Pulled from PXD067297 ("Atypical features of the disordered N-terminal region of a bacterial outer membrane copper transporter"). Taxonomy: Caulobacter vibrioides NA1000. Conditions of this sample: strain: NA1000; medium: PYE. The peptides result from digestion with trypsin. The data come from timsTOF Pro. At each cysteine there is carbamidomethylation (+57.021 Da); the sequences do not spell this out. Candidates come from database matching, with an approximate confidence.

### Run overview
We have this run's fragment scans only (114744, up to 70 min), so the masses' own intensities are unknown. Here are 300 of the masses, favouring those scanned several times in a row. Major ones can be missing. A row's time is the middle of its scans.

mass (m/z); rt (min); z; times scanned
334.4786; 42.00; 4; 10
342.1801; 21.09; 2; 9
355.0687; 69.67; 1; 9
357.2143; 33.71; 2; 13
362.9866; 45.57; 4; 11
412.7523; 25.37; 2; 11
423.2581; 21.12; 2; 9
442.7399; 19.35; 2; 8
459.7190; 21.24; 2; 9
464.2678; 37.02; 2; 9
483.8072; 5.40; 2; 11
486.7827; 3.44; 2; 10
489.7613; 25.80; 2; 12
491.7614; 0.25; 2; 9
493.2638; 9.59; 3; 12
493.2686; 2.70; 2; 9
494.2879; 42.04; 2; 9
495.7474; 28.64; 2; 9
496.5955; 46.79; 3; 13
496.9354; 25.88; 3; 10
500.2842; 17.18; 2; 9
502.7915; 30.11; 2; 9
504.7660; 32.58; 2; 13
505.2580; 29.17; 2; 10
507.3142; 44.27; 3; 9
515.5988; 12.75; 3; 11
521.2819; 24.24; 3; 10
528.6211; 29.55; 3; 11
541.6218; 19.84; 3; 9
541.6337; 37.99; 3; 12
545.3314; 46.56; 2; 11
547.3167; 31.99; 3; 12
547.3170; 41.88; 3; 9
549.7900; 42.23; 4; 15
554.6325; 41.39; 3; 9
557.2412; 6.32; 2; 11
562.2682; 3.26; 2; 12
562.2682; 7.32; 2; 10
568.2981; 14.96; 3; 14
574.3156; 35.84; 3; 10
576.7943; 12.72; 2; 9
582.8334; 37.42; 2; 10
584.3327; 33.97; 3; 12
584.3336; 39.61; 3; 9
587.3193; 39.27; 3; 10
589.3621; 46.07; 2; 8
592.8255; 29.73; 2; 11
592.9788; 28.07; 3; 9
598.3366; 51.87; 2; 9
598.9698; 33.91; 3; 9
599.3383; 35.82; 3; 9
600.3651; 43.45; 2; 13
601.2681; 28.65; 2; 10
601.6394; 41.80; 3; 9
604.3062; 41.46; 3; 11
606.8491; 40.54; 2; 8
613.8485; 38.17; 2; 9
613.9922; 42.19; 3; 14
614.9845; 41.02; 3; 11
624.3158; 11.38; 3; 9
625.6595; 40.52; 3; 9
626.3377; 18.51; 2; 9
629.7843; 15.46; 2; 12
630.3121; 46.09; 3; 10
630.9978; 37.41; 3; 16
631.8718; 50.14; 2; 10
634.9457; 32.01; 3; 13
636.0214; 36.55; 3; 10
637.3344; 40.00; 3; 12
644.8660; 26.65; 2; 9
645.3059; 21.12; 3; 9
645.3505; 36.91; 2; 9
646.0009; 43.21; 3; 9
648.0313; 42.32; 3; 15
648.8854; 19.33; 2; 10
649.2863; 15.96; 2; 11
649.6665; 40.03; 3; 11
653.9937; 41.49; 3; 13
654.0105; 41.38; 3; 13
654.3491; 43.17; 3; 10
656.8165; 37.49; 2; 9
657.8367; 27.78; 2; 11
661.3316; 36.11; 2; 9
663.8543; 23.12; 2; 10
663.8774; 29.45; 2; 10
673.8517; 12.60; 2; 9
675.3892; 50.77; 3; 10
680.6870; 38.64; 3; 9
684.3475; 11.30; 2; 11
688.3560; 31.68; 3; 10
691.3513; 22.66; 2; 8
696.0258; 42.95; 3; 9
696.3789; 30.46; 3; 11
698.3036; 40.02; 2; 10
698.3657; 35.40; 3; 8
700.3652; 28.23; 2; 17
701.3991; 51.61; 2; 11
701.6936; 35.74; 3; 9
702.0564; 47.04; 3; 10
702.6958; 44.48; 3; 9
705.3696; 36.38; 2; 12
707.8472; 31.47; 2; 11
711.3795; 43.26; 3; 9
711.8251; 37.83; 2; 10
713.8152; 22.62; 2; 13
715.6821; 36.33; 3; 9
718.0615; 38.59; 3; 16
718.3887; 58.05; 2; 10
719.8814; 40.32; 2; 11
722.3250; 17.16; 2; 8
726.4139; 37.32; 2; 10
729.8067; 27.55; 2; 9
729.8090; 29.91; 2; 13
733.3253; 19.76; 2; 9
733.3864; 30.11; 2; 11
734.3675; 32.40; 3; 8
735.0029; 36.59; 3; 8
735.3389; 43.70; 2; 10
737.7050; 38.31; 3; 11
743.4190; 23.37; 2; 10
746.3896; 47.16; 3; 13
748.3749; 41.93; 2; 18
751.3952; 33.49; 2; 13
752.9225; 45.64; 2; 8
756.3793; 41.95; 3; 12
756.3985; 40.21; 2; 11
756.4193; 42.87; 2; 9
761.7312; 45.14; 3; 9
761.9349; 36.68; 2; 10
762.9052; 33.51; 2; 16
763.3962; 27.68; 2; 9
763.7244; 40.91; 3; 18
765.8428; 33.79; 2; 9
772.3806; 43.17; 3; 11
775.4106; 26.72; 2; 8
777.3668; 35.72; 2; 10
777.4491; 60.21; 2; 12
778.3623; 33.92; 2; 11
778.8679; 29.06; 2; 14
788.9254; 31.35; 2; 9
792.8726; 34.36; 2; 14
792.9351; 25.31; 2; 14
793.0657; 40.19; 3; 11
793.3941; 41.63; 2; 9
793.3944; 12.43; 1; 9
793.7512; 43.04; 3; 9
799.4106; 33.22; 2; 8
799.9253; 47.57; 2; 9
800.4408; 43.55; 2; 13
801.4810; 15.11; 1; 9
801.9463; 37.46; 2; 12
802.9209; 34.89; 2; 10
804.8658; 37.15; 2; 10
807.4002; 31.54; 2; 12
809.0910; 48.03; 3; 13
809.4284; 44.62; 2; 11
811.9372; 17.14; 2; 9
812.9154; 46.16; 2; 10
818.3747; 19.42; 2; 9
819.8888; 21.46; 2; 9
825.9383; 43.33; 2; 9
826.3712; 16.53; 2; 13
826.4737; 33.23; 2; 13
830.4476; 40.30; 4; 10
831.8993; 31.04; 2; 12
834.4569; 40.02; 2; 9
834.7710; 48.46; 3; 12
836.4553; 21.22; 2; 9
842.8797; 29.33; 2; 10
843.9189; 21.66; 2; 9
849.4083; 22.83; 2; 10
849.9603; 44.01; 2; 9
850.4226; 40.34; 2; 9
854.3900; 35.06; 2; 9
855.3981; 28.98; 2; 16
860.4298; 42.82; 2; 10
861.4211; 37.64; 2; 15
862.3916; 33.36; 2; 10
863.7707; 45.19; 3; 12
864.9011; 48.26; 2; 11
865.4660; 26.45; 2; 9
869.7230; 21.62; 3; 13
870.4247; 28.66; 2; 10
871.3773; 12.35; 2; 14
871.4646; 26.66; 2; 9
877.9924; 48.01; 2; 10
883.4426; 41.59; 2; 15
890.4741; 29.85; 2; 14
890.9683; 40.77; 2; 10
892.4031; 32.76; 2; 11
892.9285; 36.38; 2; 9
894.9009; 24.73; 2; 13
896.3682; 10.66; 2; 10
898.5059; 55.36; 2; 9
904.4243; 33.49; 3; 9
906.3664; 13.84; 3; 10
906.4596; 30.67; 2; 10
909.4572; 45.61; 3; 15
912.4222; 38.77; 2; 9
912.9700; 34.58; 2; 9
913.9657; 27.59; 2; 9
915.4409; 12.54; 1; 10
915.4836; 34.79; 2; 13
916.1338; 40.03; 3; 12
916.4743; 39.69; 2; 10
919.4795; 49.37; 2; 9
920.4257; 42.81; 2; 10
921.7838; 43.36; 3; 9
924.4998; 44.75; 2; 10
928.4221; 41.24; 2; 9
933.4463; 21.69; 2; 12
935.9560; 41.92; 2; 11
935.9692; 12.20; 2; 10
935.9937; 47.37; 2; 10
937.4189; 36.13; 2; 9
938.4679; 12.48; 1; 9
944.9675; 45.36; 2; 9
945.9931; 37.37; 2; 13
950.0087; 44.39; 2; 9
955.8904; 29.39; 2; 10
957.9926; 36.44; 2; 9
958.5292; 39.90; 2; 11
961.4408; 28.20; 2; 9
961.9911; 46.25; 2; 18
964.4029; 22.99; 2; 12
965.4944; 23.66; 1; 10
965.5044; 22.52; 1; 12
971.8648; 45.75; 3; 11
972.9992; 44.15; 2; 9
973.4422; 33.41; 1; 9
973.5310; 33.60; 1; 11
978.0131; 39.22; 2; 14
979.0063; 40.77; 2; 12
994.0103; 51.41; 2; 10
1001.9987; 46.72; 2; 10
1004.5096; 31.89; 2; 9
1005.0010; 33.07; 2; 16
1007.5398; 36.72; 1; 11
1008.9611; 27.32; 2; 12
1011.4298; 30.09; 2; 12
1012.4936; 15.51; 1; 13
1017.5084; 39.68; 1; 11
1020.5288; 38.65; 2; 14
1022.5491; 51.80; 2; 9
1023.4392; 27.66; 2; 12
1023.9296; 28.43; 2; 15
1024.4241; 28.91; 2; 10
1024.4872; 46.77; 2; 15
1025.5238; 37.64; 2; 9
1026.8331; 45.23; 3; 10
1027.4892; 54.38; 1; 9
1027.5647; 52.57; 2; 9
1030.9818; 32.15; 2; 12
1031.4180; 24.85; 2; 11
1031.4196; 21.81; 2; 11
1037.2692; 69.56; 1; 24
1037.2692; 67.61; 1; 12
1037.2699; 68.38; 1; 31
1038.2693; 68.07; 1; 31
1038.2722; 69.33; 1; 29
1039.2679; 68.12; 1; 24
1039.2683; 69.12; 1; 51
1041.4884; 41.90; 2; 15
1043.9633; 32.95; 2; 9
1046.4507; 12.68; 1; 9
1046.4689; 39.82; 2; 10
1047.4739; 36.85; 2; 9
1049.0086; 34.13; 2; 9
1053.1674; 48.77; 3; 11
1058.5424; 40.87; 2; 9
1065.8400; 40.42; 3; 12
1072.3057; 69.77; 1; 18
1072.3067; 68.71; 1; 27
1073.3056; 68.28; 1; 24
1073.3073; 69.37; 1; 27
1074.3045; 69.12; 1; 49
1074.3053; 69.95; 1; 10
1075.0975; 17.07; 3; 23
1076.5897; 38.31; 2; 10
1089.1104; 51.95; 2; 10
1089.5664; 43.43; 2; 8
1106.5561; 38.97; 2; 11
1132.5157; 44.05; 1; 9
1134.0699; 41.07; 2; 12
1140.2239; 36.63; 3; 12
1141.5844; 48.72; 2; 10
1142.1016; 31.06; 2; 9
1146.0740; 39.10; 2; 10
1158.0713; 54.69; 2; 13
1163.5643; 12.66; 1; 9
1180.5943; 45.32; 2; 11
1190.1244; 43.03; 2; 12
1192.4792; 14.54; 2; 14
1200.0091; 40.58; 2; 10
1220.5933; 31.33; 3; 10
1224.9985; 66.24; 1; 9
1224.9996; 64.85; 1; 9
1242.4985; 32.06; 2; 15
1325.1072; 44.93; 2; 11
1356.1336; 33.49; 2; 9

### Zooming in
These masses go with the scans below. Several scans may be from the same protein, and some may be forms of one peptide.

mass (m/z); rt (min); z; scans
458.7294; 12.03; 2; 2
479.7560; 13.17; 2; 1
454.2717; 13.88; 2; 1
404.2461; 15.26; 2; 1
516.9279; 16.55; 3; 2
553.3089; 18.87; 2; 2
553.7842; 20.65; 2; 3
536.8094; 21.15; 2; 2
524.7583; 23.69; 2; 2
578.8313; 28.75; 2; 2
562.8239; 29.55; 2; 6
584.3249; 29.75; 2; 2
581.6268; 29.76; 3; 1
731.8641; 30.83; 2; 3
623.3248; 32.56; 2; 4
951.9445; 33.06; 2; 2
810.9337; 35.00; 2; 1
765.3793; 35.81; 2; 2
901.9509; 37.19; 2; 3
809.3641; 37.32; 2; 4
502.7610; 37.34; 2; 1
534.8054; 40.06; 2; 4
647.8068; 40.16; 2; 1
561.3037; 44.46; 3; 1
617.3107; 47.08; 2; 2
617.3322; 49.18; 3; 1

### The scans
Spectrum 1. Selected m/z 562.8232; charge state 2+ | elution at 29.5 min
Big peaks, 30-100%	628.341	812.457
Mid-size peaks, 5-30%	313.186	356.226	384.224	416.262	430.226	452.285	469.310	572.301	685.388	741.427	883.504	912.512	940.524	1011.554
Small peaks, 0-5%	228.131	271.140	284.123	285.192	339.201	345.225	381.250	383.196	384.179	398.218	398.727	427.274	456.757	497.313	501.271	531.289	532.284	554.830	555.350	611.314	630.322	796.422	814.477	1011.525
Putative IDs:
#1 LAGAAIPDAVAR	0.99
Peak assignments:
- 271.140: internal AGAA
- 284.123: internal PDA
- 285.192: a4
- 313.186: b4
- 345.225: y3
- 384.224: b5
- 398.218: y8-NH3++
- 416.262: y4
- 497.313: b6
- 531.289: y5
- 611.314: y6-NH3
- 628.341: y6
- 741.427: y7
- 812.457: y8
- 883.504: y9
- 940.524: y10
- 1011.554: y11

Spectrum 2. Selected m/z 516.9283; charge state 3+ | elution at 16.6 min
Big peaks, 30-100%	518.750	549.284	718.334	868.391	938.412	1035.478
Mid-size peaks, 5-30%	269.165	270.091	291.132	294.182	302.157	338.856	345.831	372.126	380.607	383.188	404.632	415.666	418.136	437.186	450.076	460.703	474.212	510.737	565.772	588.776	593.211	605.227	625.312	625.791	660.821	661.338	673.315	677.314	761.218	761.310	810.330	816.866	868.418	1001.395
Putative IDs:
#1 LDATLPASACHHQK	0.90
Peak assignments:
- 383.188: b4-H2O
- 460.703: y8-H2O++
- 549.284: y4
- 565.772: y10-H2O++
- 625.312: y11++
- 660.821: y12++
- 718.334: y13++
- 938.412: y8
- 1035.478: y9

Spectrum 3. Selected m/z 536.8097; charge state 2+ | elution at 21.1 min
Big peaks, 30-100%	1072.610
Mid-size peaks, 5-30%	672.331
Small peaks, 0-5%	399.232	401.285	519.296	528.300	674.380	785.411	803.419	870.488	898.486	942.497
Putative IDs:
#1 LRESADILR	0.99
Peak assignments:
- 399.232: b3
- 401.285: y3
- 672.331: b6
- 674.380: y6
- 785.411: b7
- 803.419: y7
- 898.486: b8
- 942.497: y8-NH3
- 1072.610: parent

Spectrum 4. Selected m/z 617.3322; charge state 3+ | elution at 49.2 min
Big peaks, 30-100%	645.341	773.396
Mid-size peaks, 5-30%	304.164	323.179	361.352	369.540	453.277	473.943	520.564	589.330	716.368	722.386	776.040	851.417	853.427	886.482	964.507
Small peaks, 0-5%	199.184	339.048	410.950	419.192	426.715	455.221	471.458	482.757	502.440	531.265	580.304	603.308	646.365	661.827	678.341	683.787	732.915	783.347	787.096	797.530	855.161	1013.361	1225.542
Putative IDs:
#1 EAHTALVEILGAPMLER	0.90
Peak assignments:
- 304.164: y2
- 323.179: y5++
- 482.757: b9++
- 531.265: y4-NH3
- 645.341: y5
- 716.368: y6
- 722.386: b7
- 773.396: y7
- 851.417: b8
- 886.482: y8
- 964.507: b9

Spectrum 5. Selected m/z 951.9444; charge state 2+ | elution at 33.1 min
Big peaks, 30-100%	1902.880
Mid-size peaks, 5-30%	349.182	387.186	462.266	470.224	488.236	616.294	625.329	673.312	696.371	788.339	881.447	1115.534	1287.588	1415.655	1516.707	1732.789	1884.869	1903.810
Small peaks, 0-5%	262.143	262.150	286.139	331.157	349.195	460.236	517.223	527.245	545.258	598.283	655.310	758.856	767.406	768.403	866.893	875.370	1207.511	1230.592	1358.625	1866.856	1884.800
Putative IDs:
#1 AVDTTGAGDSFNAAYLSSR	0.99
Peak assignments:
- 262.150: y2
- 286.139: b3
- 349.182: y3
- 387.186: b4
- 460.236: a5
- 462.266: y4
- 470.224: b5-H2O
- 488.236: b5
- 527.245: b6-H2O
- 545.258: b6
- 598.283: b7-H2O
- 616.294: b7
- 625.329: y5
- 655.310: b8-H2O
- 673.312: b8
- 696.371: y6
- 758.856: y15++
- 767.406: y7
- 788.339: b9
- 866.893: y17++
- 875.370: b10
- 881.447: y8
- 1115.534: y10
- 1207.511: b13
- 1230.592: y11
- 1287.588: y12
- 1358.625: y13
- 1415.655: y14
- 1516.707: y15
- 1732.789: y17
- 1902.880: parent

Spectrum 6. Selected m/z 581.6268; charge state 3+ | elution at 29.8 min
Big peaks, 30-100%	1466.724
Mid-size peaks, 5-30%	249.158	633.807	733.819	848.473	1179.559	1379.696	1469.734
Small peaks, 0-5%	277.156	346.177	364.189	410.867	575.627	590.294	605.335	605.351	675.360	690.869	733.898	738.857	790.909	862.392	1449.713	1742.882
Putative IDs:
#1 YISLSSEDSRPLYGR	0.90
Peak assignments:
- 249.158: a2
- 277.156: b2
- 346.177: b3-H2O
- 364.189: b3
- 575.627: parent-H2O+++
- 590.294: y10++
- 605.335: y5
- 633.807: y11++
- 848.473: y7
- 1179.559: y10
- 1379.696: y12
- 1449.713: y13-NH3
- 1466.724: y13
- 1742.882: parent

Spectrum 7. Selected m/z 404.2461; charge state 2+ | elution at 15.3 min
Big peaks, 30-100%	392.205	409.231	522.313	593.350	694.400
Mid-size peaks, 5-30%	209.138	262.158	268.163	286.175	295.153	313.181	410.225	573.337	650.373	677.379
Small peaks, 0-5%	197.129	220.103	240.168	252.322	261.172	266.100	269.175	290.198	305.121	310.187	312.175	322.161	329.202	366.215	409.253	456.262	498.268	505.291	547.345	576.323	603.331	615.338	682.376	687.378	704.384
Putative IDs:
#1 LTALPHR	0.99
Peak assignments:
- 197.129: b2-H2O
- 268.163: b3-H2O
- 286.175: b3
- 295.153: y2-NH3
- 312.175: y2
- 392.205: y3-NH3
- 409.231: y3
- 505.291: y4-NH3
- 522.313: y4
- 576.323: y5-NH3
- 593.350: y5
- 677.379: y6-NH3
- 694.400: y6

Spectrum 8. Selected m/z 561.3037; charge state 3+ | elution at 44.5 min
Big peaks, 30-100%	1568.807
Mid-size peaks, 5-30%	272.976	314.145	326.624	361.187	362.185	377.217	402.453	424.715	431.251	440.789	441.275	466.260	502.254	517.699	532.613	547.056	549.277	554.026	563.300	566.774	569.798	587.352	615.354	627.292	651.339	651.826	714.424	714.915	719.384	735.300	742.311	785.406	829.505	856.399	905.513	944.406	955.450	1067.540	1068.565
Putative IDs:
#1 LPGLYAIVLDEHGER	0.99
Peak assignments:
- 314.145: y5++
- 361.187: y3
- 441.275: internal IVLD
- 569.798: y10++
- 615.354: b6
- 627.292: y5
- 651.339: y11++
- 742.311: y6
- 1067.540: y9
- 1568.807: y14

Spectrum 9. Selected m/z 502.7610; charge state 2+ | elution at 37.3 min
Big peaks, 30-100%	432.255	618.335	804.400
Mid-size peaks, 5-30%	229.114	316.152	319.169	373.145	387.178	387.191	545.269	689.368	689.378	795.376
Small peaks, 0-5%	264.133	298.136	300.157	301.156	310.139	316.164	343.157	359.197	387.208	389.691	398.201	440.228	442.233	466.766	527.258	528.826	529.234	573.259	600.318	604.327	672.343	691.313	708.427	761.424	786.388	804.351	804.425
Putative IDs:
#1 SLDAWLSGR	0.99
Peak assignments:
- 298.136: b3-H2O
- 300.157: internal LDA
- 301.156: y3-H2O
- 316.152: b3
- 319.169: y3
- 387.191: b4
- 432.255: y4
- 545.269: a5
- 573.259: b5
- 600.318: y5-H2O
- 618.335: y5
- 672.343: y6-NH3
- 689.368: y6
- 786.388: y7-H2O
- 804.400: y7

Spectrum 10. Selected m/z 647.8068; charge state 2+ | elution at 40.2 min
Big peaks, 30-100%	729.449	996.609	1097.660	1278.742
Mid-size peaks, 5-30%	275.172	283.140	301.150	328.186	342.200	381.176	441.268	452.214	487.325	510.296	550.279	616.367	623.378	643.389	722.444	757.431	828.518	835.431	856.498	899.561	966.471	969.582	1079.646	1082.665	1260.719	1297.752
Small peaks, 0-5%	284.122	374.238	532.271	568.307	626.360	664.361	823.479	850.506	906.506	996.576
Putative IDs:
#1 AGEAMADLFVDR	0.60
Peak assignments:
- 835.431: y7
- 966.471: y8

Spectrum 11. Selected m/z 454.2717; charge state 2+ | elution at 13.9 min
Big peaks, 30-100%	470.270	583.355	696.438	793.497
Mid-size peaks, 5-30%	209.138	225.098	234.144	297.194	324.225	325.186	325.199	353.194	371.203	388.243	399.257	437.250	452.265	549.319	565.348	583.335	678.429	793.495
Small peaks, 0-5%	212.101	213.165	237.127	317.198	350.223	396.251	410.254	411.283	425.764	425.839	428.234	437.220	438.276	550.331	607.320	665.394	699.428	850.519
Putative IDs:
#1 GGPIIVHSK	0.99
Peak assignments:
- 212.101: b3
- 225.098: internal HS
- 234.144: y2
- 297.194: a4
- 324.225: internal PII
- 325.186: b4
- 353.194: y3-H2O
- 371.203: y3
- 388.243: y7-H2O++
- 425.764: y8++
- 437.250: internal IVHS
- 438.276: b5
- 452.265: y4-H2O
- 470.270: y4
- 565.348: y5-H2O
- 583.355: y5
- 678.429: y6-H2O
- 696.438: y6
- 793.495: y7
- 850.519: y8

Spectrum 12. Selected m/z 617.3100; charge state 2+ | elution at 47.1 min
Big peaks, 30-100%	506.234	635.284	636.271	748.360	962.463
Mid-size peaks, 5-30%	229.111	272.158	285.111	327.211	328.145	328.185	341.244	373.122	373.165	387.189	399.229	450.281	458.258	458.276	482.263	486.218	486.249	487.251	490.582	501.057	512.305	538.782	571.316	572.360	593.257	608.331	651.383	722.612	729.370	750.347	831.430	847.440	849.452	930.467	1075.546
Putative IDs:
#1 SALDVLEAMER	0.99
Peak assignments:
- 272.158: b3
- 328.185: internal LDV
- 387.189: b4
- 458.258: a5
- 486.249: b5
- 506.234: y4
- 635.284: y5
- 748.360: y6
- 847.440: y7
- 930.467: b9
- 962.463: y8
- 1075.546: y9

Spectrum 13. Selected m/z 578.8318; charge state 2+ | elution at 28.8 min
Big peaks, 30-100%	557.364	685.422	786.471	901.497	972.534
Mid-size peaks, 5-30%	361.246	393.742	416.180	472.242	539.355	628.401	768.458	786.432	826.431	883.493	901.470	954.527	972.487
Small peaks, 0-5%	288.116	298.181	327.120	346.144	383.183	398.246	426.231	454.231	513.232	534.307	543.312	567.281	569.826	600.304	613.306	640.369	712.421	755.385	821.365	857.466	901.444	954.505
Putative IDs:
#1 ALADTGAPVTLK	0.99
Peak assignments:
- 288.116: internal ADT
- 361.246: y3
- 393.742: y8++
- 454.231: b5-H2O
- 472.242: b5
- 534.307: y11-H2O++
- 539.355: y5-H2O
- 543.312: y11++
- 557.364: y5
- 569.826: parent-H2O++
- 628.401: y6
- 685.422: y7
- 768.458: y8-H2O
- 786.471: y8
- 883.493: y9-H2O
- 901.497: y9
- 954.527: y10-H2O
- 972.534: y10

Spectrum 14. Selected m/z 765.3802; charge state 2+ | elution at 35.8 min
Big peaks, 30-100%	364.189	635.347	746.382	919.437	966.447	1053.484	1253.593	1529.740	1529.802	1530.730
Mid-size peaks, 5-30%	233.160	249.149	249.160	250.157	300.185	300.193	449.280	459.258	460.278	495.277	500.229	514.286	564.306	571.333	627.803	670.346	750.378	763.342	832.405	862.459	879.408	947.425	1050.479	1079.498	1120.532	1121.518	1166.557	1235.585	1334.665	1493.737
Compared with scan 6, this peptide measures about 213.11 Da lighter. Shared peaks include that scan's b3. Shifted by that mass: scan 6's y7 to 635.347 (y5 here), y10 to 966.447 (y8 here), y12 to 1166.557 (y10 here), y13 to 1253.593 (y11 here).
Putative IDs:
#1 YISLSSEDSRPLY	0.99
Peak assignments:
- 249.160: a2
- 364.189: b3
- 459.258: b4-H2O
- 564.306: b5
- 635.347: y5
- 750.378: y6
- 879.408: y7
- 966.447: y8
- 1053.484: y9
- 1120.532: b10-H2O
- 1121.518: b10-NH3
- 1166.557: y10
- 1235.585: b11
- 1253.593: y11
- 1529.740: parent

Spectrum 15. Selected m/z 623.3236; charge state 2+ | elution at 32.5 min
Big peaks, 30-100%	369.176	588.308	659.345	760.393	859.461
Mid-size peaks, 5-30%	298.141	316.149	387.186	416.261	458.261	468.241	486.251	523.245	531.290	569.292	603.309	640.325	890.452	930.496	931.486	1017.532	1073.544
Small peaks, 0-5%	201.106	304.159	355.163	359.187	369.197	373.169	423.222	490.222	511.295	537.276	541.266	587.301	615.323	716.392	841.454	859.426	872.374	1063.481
Putative IDs:
#1 DLSAVTAGDLAGR	0.99
Peak assignments:
- 298.141: b3-H2O
- 316.149: b3
- 369.176: b4-H2O
- 387.186: b4
- 416.261: y4
- 458.261: a5
- 468.241: b5-H2O
- 486.251: b5
- 531.290: y5
- 569.292: b6-H2O
- 587.301: b6
- 588.308: y6
- 640.325: b7-H2O
- 659.345: y7
- 760.393: y8
- 841.454: y9-H2O
- 859.461: y9
- 930.496: y10
- 1017.532: y11

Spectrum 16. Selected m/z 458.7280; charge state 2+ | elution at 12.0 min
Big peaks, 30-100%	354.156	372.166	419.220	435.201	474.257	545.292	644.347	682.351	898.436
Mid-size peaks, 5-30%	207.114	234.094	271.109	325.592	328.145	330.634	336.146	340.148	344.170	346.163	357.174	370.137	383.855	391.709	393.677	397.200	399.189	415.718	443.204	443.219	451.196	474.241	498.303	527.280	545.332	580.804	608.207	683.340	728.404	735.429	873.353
Putative IDs:
#1 SFHAPETK	0.90
Peak assignments:
- 207.114: a2
- 344.170: a3
- 354.156: b3-H2O
- 372.166: b3
- 399.189: internal APET
- 435.201: internal HAPE
- 443.204: b4
- 474.257: y4
- 527.280: y5-H2O
- 545.292: y5
- 682.351: y6

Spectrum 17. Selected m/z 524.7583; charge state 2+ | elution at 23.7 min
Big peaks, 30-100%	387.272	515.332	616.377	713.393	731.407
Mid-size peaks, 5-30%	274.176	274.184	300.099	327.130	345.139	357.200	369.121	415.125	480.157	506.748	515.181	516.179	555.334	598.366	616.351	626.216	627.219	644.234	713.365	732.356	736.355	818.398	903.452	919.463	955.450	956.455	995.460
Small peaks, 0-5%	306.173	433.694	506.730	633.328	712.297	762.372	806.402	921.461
Putative IDs:
#1 EGMDTQLVR	0.99
Peak assignments:
- 274.184: y2
- 300.099: b3-H2O
- 327.130: internal DTQ-H2O
- 345.139: internal DTQ
- 357.200: y6-H2O++
- 387.272: y3
- 415.125: b4-H2O
- 515.332: y4
- 516.179: b5-H2O
- 598.366: y5-H2O
- 616.377: y5
- 644.234: b6-H2O
- 713.393: y6-H2O
- 731.407: y6
- 919.463: y8

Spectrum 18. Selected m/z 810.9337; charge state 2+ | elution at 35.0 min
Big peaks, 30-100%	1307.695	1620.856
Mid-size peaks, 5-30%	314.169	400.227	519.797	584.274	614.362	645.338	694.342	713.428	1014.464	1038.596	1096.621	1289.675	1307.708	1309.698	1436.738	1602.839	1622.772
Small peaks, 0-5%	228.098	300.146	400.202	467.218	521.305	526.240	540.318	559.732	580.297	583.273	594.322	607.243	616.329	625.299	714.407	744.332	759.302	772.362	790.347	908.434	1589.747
Putative IDs:
#1 LAEPDGPEVVTIGPAR	0.90
Peak assignments:
- 314.169: b3
- 400.227: y4
- 519.797: y10++
- 583.273: b6
- 614.362: y6
- 645.338: y13-H2O++
- 713.428: y7
- 908.434: b9
- 1038.596: y10
- 1289.675: y13-H2O
- 1307.695: y13
- 1436.738: y14
- 1620.856: parent

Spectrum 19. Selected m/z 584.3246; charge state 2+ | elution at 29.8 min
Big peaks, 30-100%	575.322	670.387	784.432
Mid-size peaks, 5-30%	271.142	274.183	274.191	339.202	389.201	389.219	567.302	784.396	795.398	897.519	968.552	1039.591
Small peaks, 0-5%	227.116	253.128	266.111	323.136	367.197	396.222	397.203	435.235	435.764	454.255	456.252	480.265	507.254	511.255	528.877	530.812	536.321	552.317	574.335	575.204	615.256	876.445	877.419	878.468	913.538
Putative IDs:
#1 QAALNPALDVR	0.99
Peak assignments:
- 253.128: b3-H2O
- 271.142: b3
- 274.183: y2
- 367.197: b4-NH3
- 389.219: y3
- 396.222: internal ALNP
- 480.265: b5-H2O
- 575.322: parent-H2O++
- 670.387: y6
- 784.432: y7
- 876.445: b9-H2O
- 897.519: y8
- 968.552: y9
- 1039.591: y10

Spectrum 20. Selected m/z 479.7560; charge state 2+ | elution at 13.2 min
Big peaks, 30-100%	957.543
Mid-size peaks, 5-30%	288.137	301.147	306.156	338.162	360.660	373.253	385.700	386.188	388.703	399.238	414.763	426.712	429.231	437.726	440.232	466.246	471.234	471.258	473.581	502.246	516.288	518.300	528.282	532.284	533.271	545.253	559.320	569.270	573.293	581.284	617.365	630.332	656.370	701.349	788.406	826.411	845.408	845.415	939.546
Putative IDs:
#1 IGSANLNNR	0.99
Peak assignments:
- 385.700: y7-H2O++
- 386.188: y7-NH3++
- 471.234: parent-NH3++
- 516.288: y4
- 630.332: y5
- 788.406: y7
- 845.415: y8

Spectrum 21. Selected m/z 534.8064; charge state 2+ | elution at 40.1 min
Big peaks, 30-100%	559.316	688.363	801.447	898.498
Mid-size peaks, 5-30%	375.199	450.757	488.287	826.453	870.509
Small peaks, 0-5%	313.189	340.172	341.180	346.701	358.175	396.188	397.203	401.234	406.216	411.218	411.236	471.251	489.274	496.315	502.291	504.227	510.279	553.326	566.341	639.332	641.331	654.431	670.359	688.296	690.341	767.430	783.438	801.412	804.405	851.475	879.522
Putative IDs:
#1 GLPLEALAER	0.99
Peak assignments:
- 358.175: y3-NH3
- 375.199: y3
- 471.251: y4-NH3
- 488.287: y4
- 559.316: y5
- 670.359: y6-H2O
- 688.363: y6
- 783.438: y7-H2O
- 801.447: y7
- 898.498: y8

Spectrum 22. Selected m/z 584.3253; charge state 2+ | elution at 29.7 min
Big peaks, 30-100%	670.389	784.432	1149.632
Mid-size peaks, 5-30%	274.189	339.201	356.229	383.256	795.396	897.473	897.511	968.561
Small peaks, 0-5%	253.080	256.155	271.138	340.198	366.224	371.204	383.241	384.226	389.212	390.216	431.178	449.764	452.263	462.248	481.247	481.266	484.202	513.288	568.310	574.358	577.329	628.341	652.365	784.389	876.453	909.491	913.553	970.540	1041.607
Same precursor as scan 19 and at about the same time. Recurring here: scan 19's b3, y2, y3, y6, y7, y8 and y9.
Putative IDs:
#1 QAALNPALDVR	0.99
Peak assignments:
- 271.138: b3
- 274.189: y2
- 356.229: a4
- 371.204: y3-H2O
- 384.226: b4
- 389.212: y3
- 481.247: b5-NH3
- 652.365: y6-H2O
- 670.389: y6
- 784.432: y7
- 876.453: b9-H2O
- 897.511: y8
- 968.561: y9

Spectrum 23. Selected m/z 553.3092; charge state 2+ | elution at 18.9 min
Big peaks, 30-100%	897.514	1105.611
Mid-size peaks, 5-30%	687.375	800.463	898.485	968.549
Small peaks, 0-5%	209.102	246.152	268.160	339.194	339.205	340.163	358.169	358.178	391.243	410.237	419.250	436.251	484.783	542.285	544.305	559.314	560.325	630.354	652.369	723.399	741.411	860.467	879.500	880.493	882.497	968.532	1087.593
Putative IDs:
#1 HAPIGAAIEAR	0.99
Peak assignments:
- 209.102: b2
- 246.152: y2
- 358.169: y3-NH3
- 410.237: internal PIGAA
- 484.783: y10++
- 542.285: y5-NH3
- 544.305: parent-H2O++
- 559.314: y5
- 630.354: y6
- 687.375: y7
- 800.463: y8
- 860.467: b9
- 879.500: y9-H2O
- 880.493: y9-NH3
- 897.514: y9
- 968.549: y10
- 1105.611: parent

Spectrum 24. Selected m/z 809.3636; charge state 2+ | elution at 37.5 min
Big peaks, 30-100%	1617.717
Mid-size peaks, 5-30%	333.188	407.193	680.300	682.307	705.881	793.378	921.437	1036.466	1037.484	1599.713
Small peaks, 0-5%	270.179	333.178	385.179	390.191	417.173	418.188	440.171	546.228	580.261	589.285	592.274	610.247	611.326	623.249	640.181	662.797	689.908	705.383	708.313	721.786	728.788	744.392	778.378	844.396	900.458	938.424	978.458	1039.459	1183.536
Putative IDs:
#1 SPSYFDQITMDSAR	0.99
Peak assignments:
- 333.188: y3
- 417.173: b4-H2O
- 592.274: y10++
- 610.247: internal PSYFD
- 680.300: y6
- 708.313: y12-H2O++
- 793.378: y7
- 921.437: y8
- 938.424: b8
- 1036.466: y9
- 1039.459: b9
- 1183.536: y10
- 1617.717: parent

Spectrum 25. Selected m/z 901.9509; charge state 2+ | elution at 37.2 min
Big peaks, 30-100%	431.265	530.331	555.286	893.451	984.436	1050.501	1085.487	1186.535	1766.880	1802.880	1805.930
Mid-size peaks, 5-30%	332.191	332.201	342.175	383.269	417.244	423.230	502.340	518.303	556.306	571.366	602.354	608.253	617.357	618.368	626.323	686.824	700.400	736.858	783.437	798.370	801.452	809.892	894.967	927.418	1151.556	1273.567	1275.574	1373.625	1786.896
Putative IDs:
#1 ALFVVSTTGEGDAPDPAR	0.99
Peak assignments:
- 332.201: b3
- 431.265: b4
- 502.340: a5
- 530.331: b5
- 555.286: y5
- 617.357: b6
- 626.323: y6
- 686.824: y14++
- 700.400: b7-H2O
- 798.370: y8
- 801.452: b8-H2O
- 809.892: y16++
- 893.451: parent-NH3++
- 927.418: y9
- 984.436: y10
- 1085.487: y11
- 1186.535: y12
- 1273.567: y13

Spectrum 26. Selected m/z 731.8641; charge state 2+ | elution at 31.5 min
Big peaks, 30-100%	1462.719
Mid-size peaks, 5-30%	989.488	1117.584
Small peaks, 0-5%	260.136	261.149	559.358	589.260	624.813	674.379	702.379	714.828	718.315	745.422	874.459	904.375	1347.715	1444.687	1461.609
Putative IDs:
#1 DVMKDEADLSALR	0.99
Peak assignments:
- 559.358: y5
- 589.260: b5
- 624.813: y11++
- 674.379: y6
- 718.315: b6
- 745.422: y7
- 874.459: y8
- 904.375: b8
- 989.488: y9
- 1117.584: y10
- 1347.715: y12
- 1462.719: parent

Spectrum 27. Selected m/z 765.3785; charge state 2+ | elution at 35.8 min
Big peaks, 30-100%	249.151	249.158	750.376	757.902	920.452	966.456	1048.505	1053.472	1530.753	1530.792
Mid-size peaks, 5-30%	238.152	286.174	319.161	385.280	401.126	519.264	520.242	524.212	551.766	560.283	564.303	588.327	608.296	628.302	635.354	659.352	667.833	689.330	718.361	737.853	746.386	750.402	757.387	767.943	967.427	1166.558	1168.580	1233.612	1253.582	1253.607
The same precursor as scan 14 and at about the same time. Recurring here: scan 14's b5, y5, y6, y8, y9, y10 and y11.
Putative IDs:
#1 YISLSSEDSRPLY	0.99
Peak assignments:
- 249.158: a2
- 564.303: b5
- 635.354: y5
- 750.376: y6
- 966.456: y8
- 1053.472: y9
- 1166.558: y10
- 1253.607: y11

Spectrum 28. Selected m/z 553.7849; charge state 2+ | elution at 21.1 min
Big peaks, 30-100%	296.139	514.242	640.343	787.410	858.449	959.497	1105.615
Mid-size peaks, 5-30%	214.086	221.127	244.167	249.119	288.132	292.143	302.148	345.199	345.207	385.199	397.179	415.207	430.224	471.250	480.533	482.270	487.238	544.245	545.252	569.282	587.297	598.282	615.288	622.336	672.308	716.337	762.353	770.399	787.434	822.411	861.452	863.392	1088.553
Putative IDs:
#1 FTAFSAHTPK	0.99
Peak assignments:
- 221.127: a2
- 244.167: y2
- 249.119: b2
- 302.148: b3-H2O
- 345.207: y3
- 385.199: y7-H2O++
- 397.179: internal SAHT
- 471.250: y9-H2O++
- 482.270: y4
- 622.336: y6-H2O
- 640.343: y6
- 762.353: b7
- 787.410: y7
- 858.449: y8
- 863.392: b8
- 959.497: y9

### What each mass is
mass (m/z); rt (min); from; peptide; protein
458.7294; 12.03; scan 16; SFHAPETK; NADPH--hemoprotein reductase (A0A0H3CBK6)
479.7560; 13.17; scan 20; IGSANLNNR; Phospholipase D (A0A0H3C739)
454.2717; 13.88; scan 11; GGPIIVHSK; Phospholipase D (A0A0H3C739)
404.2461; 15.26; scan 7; LTALPHR; NADPH--hemoprotein reductase (A0A0H3CBK6)
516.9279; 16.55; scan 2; LDATLPASACHHQK; Phospholipase D (A0A0H3C739)
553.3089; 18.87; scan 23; HAPIGAAIEAR; NADPH--hemoprotein reductase (A0A0H3CBK6)
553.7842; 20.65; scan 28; FTAFSAHTPK; Phospholipase D (A0A0H3C739)
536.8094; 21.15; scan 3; LRESADILR; NADPH--hemoprotein reductase (A0A0H3CBK6)
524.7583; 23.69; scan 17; EGMDTQLVR; 2-dehydro-3-deoxygluconokinase (A0A0H3C5K3)
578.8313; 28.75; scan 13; ALADTGAPVTLK; NADPH--hemoprotein reductase (A0A0H3CBK6)
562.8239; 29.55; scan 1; LAGAAIPDAVAR; 2-dehydro-3-deoxygluconokinase (A0A0H3C5K3)
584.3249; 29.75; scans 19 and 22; QAALNPALDVR; Phospholipase D (A0A0H3C739)
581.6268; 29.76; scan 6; YISLSSEDSRPLYGR; 2-dehydro-3-deoxygluconokinase (A0A0H3C5K3)
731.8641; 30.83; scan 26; DVMKDEADLSALR; NADPH--hemoprotein reductase (A0A0H3CBK6)
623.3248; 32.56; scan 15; DLSAVTAGDLAGR; NADPH--hemoprotein reductase (A0A0H3CBK6)
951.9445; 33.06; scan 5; AVDTTGAGDSFNAAYLSSR; 2-dehydro-3-deoxygluconokinase (A0A0H3C5K3)
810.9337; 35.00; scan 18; LAEPDGPEVVTIGPAR; Phospholipase D (A0A0H3C739)
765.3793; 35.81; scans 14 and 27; YISLSSEDSRPLY; 2-dehydro-3-deoxygluconokinase (A0A0H3C5K3)
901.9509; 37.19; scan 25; ALFVVSTTGEGDAPDPAR; NADPH--hemoprotein reductase (A0A0H3CBK6)
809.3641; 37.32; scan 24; SPSYFDQITMDSAR; Phospholipase D (A0A0H3C739)
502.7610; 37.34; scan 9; SLDAWLSGR; NADPH--hemoprotein reductase (A0A0H3CBK6)
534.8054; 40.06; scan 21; GLPLEALAER; NADPH--hemoprotein reductase (A0A0H3CBK6)
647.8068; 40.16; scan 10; AGEAMADLFVDR (uncertain); Phospholipase D (A0A0H3C739), if the peptide is right
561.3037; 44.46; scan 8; LPGLYAIVLDEHGER; 2-dehydro-3-deoxygluconokinase (A0A0H3C5K3)
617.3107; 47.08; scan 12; SALDVLEAMER; Phospholipase D (A0A0H3C739)
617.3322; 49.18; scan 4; EAHTALVEILGAPMLER; NADPH--hemoprotein reductase (A0A0H3CBK6)

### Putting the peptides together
- Scans 1, 5, 6, 8, 14, 17 and 27: 6 peptides of 2-dehydro-3-deoxygluconokinase (CCNA_01110, A0A0H3C5K3). These scans cover residues 71-79, 85-99, 194-208 and 252-282 of its 308 residues.
- Scans 2, 11, 12, 18, 19, 20, 22, 24 and 28: 8 peptides of Phospholipase D (CCNA_00556, A0A0H3C739). These scans cover residues 86-96, 130-143, 295-324, 340-358, 369-377 and 415-425 of its 505 residues. Scan 10 may belong here too.
- Scans 3, 4, 7, 9, 13, 15, 16, 21, 23, 25 and 26: 11 peptides of NADPH--hemoprotein reductase (CCNA_03159, A0A0H3CBK6). These scans cover residues 78-120, 125-137, 157-165, 292-308, 345-355, 361-368, 447-455 and 476-492 of its 504 residues.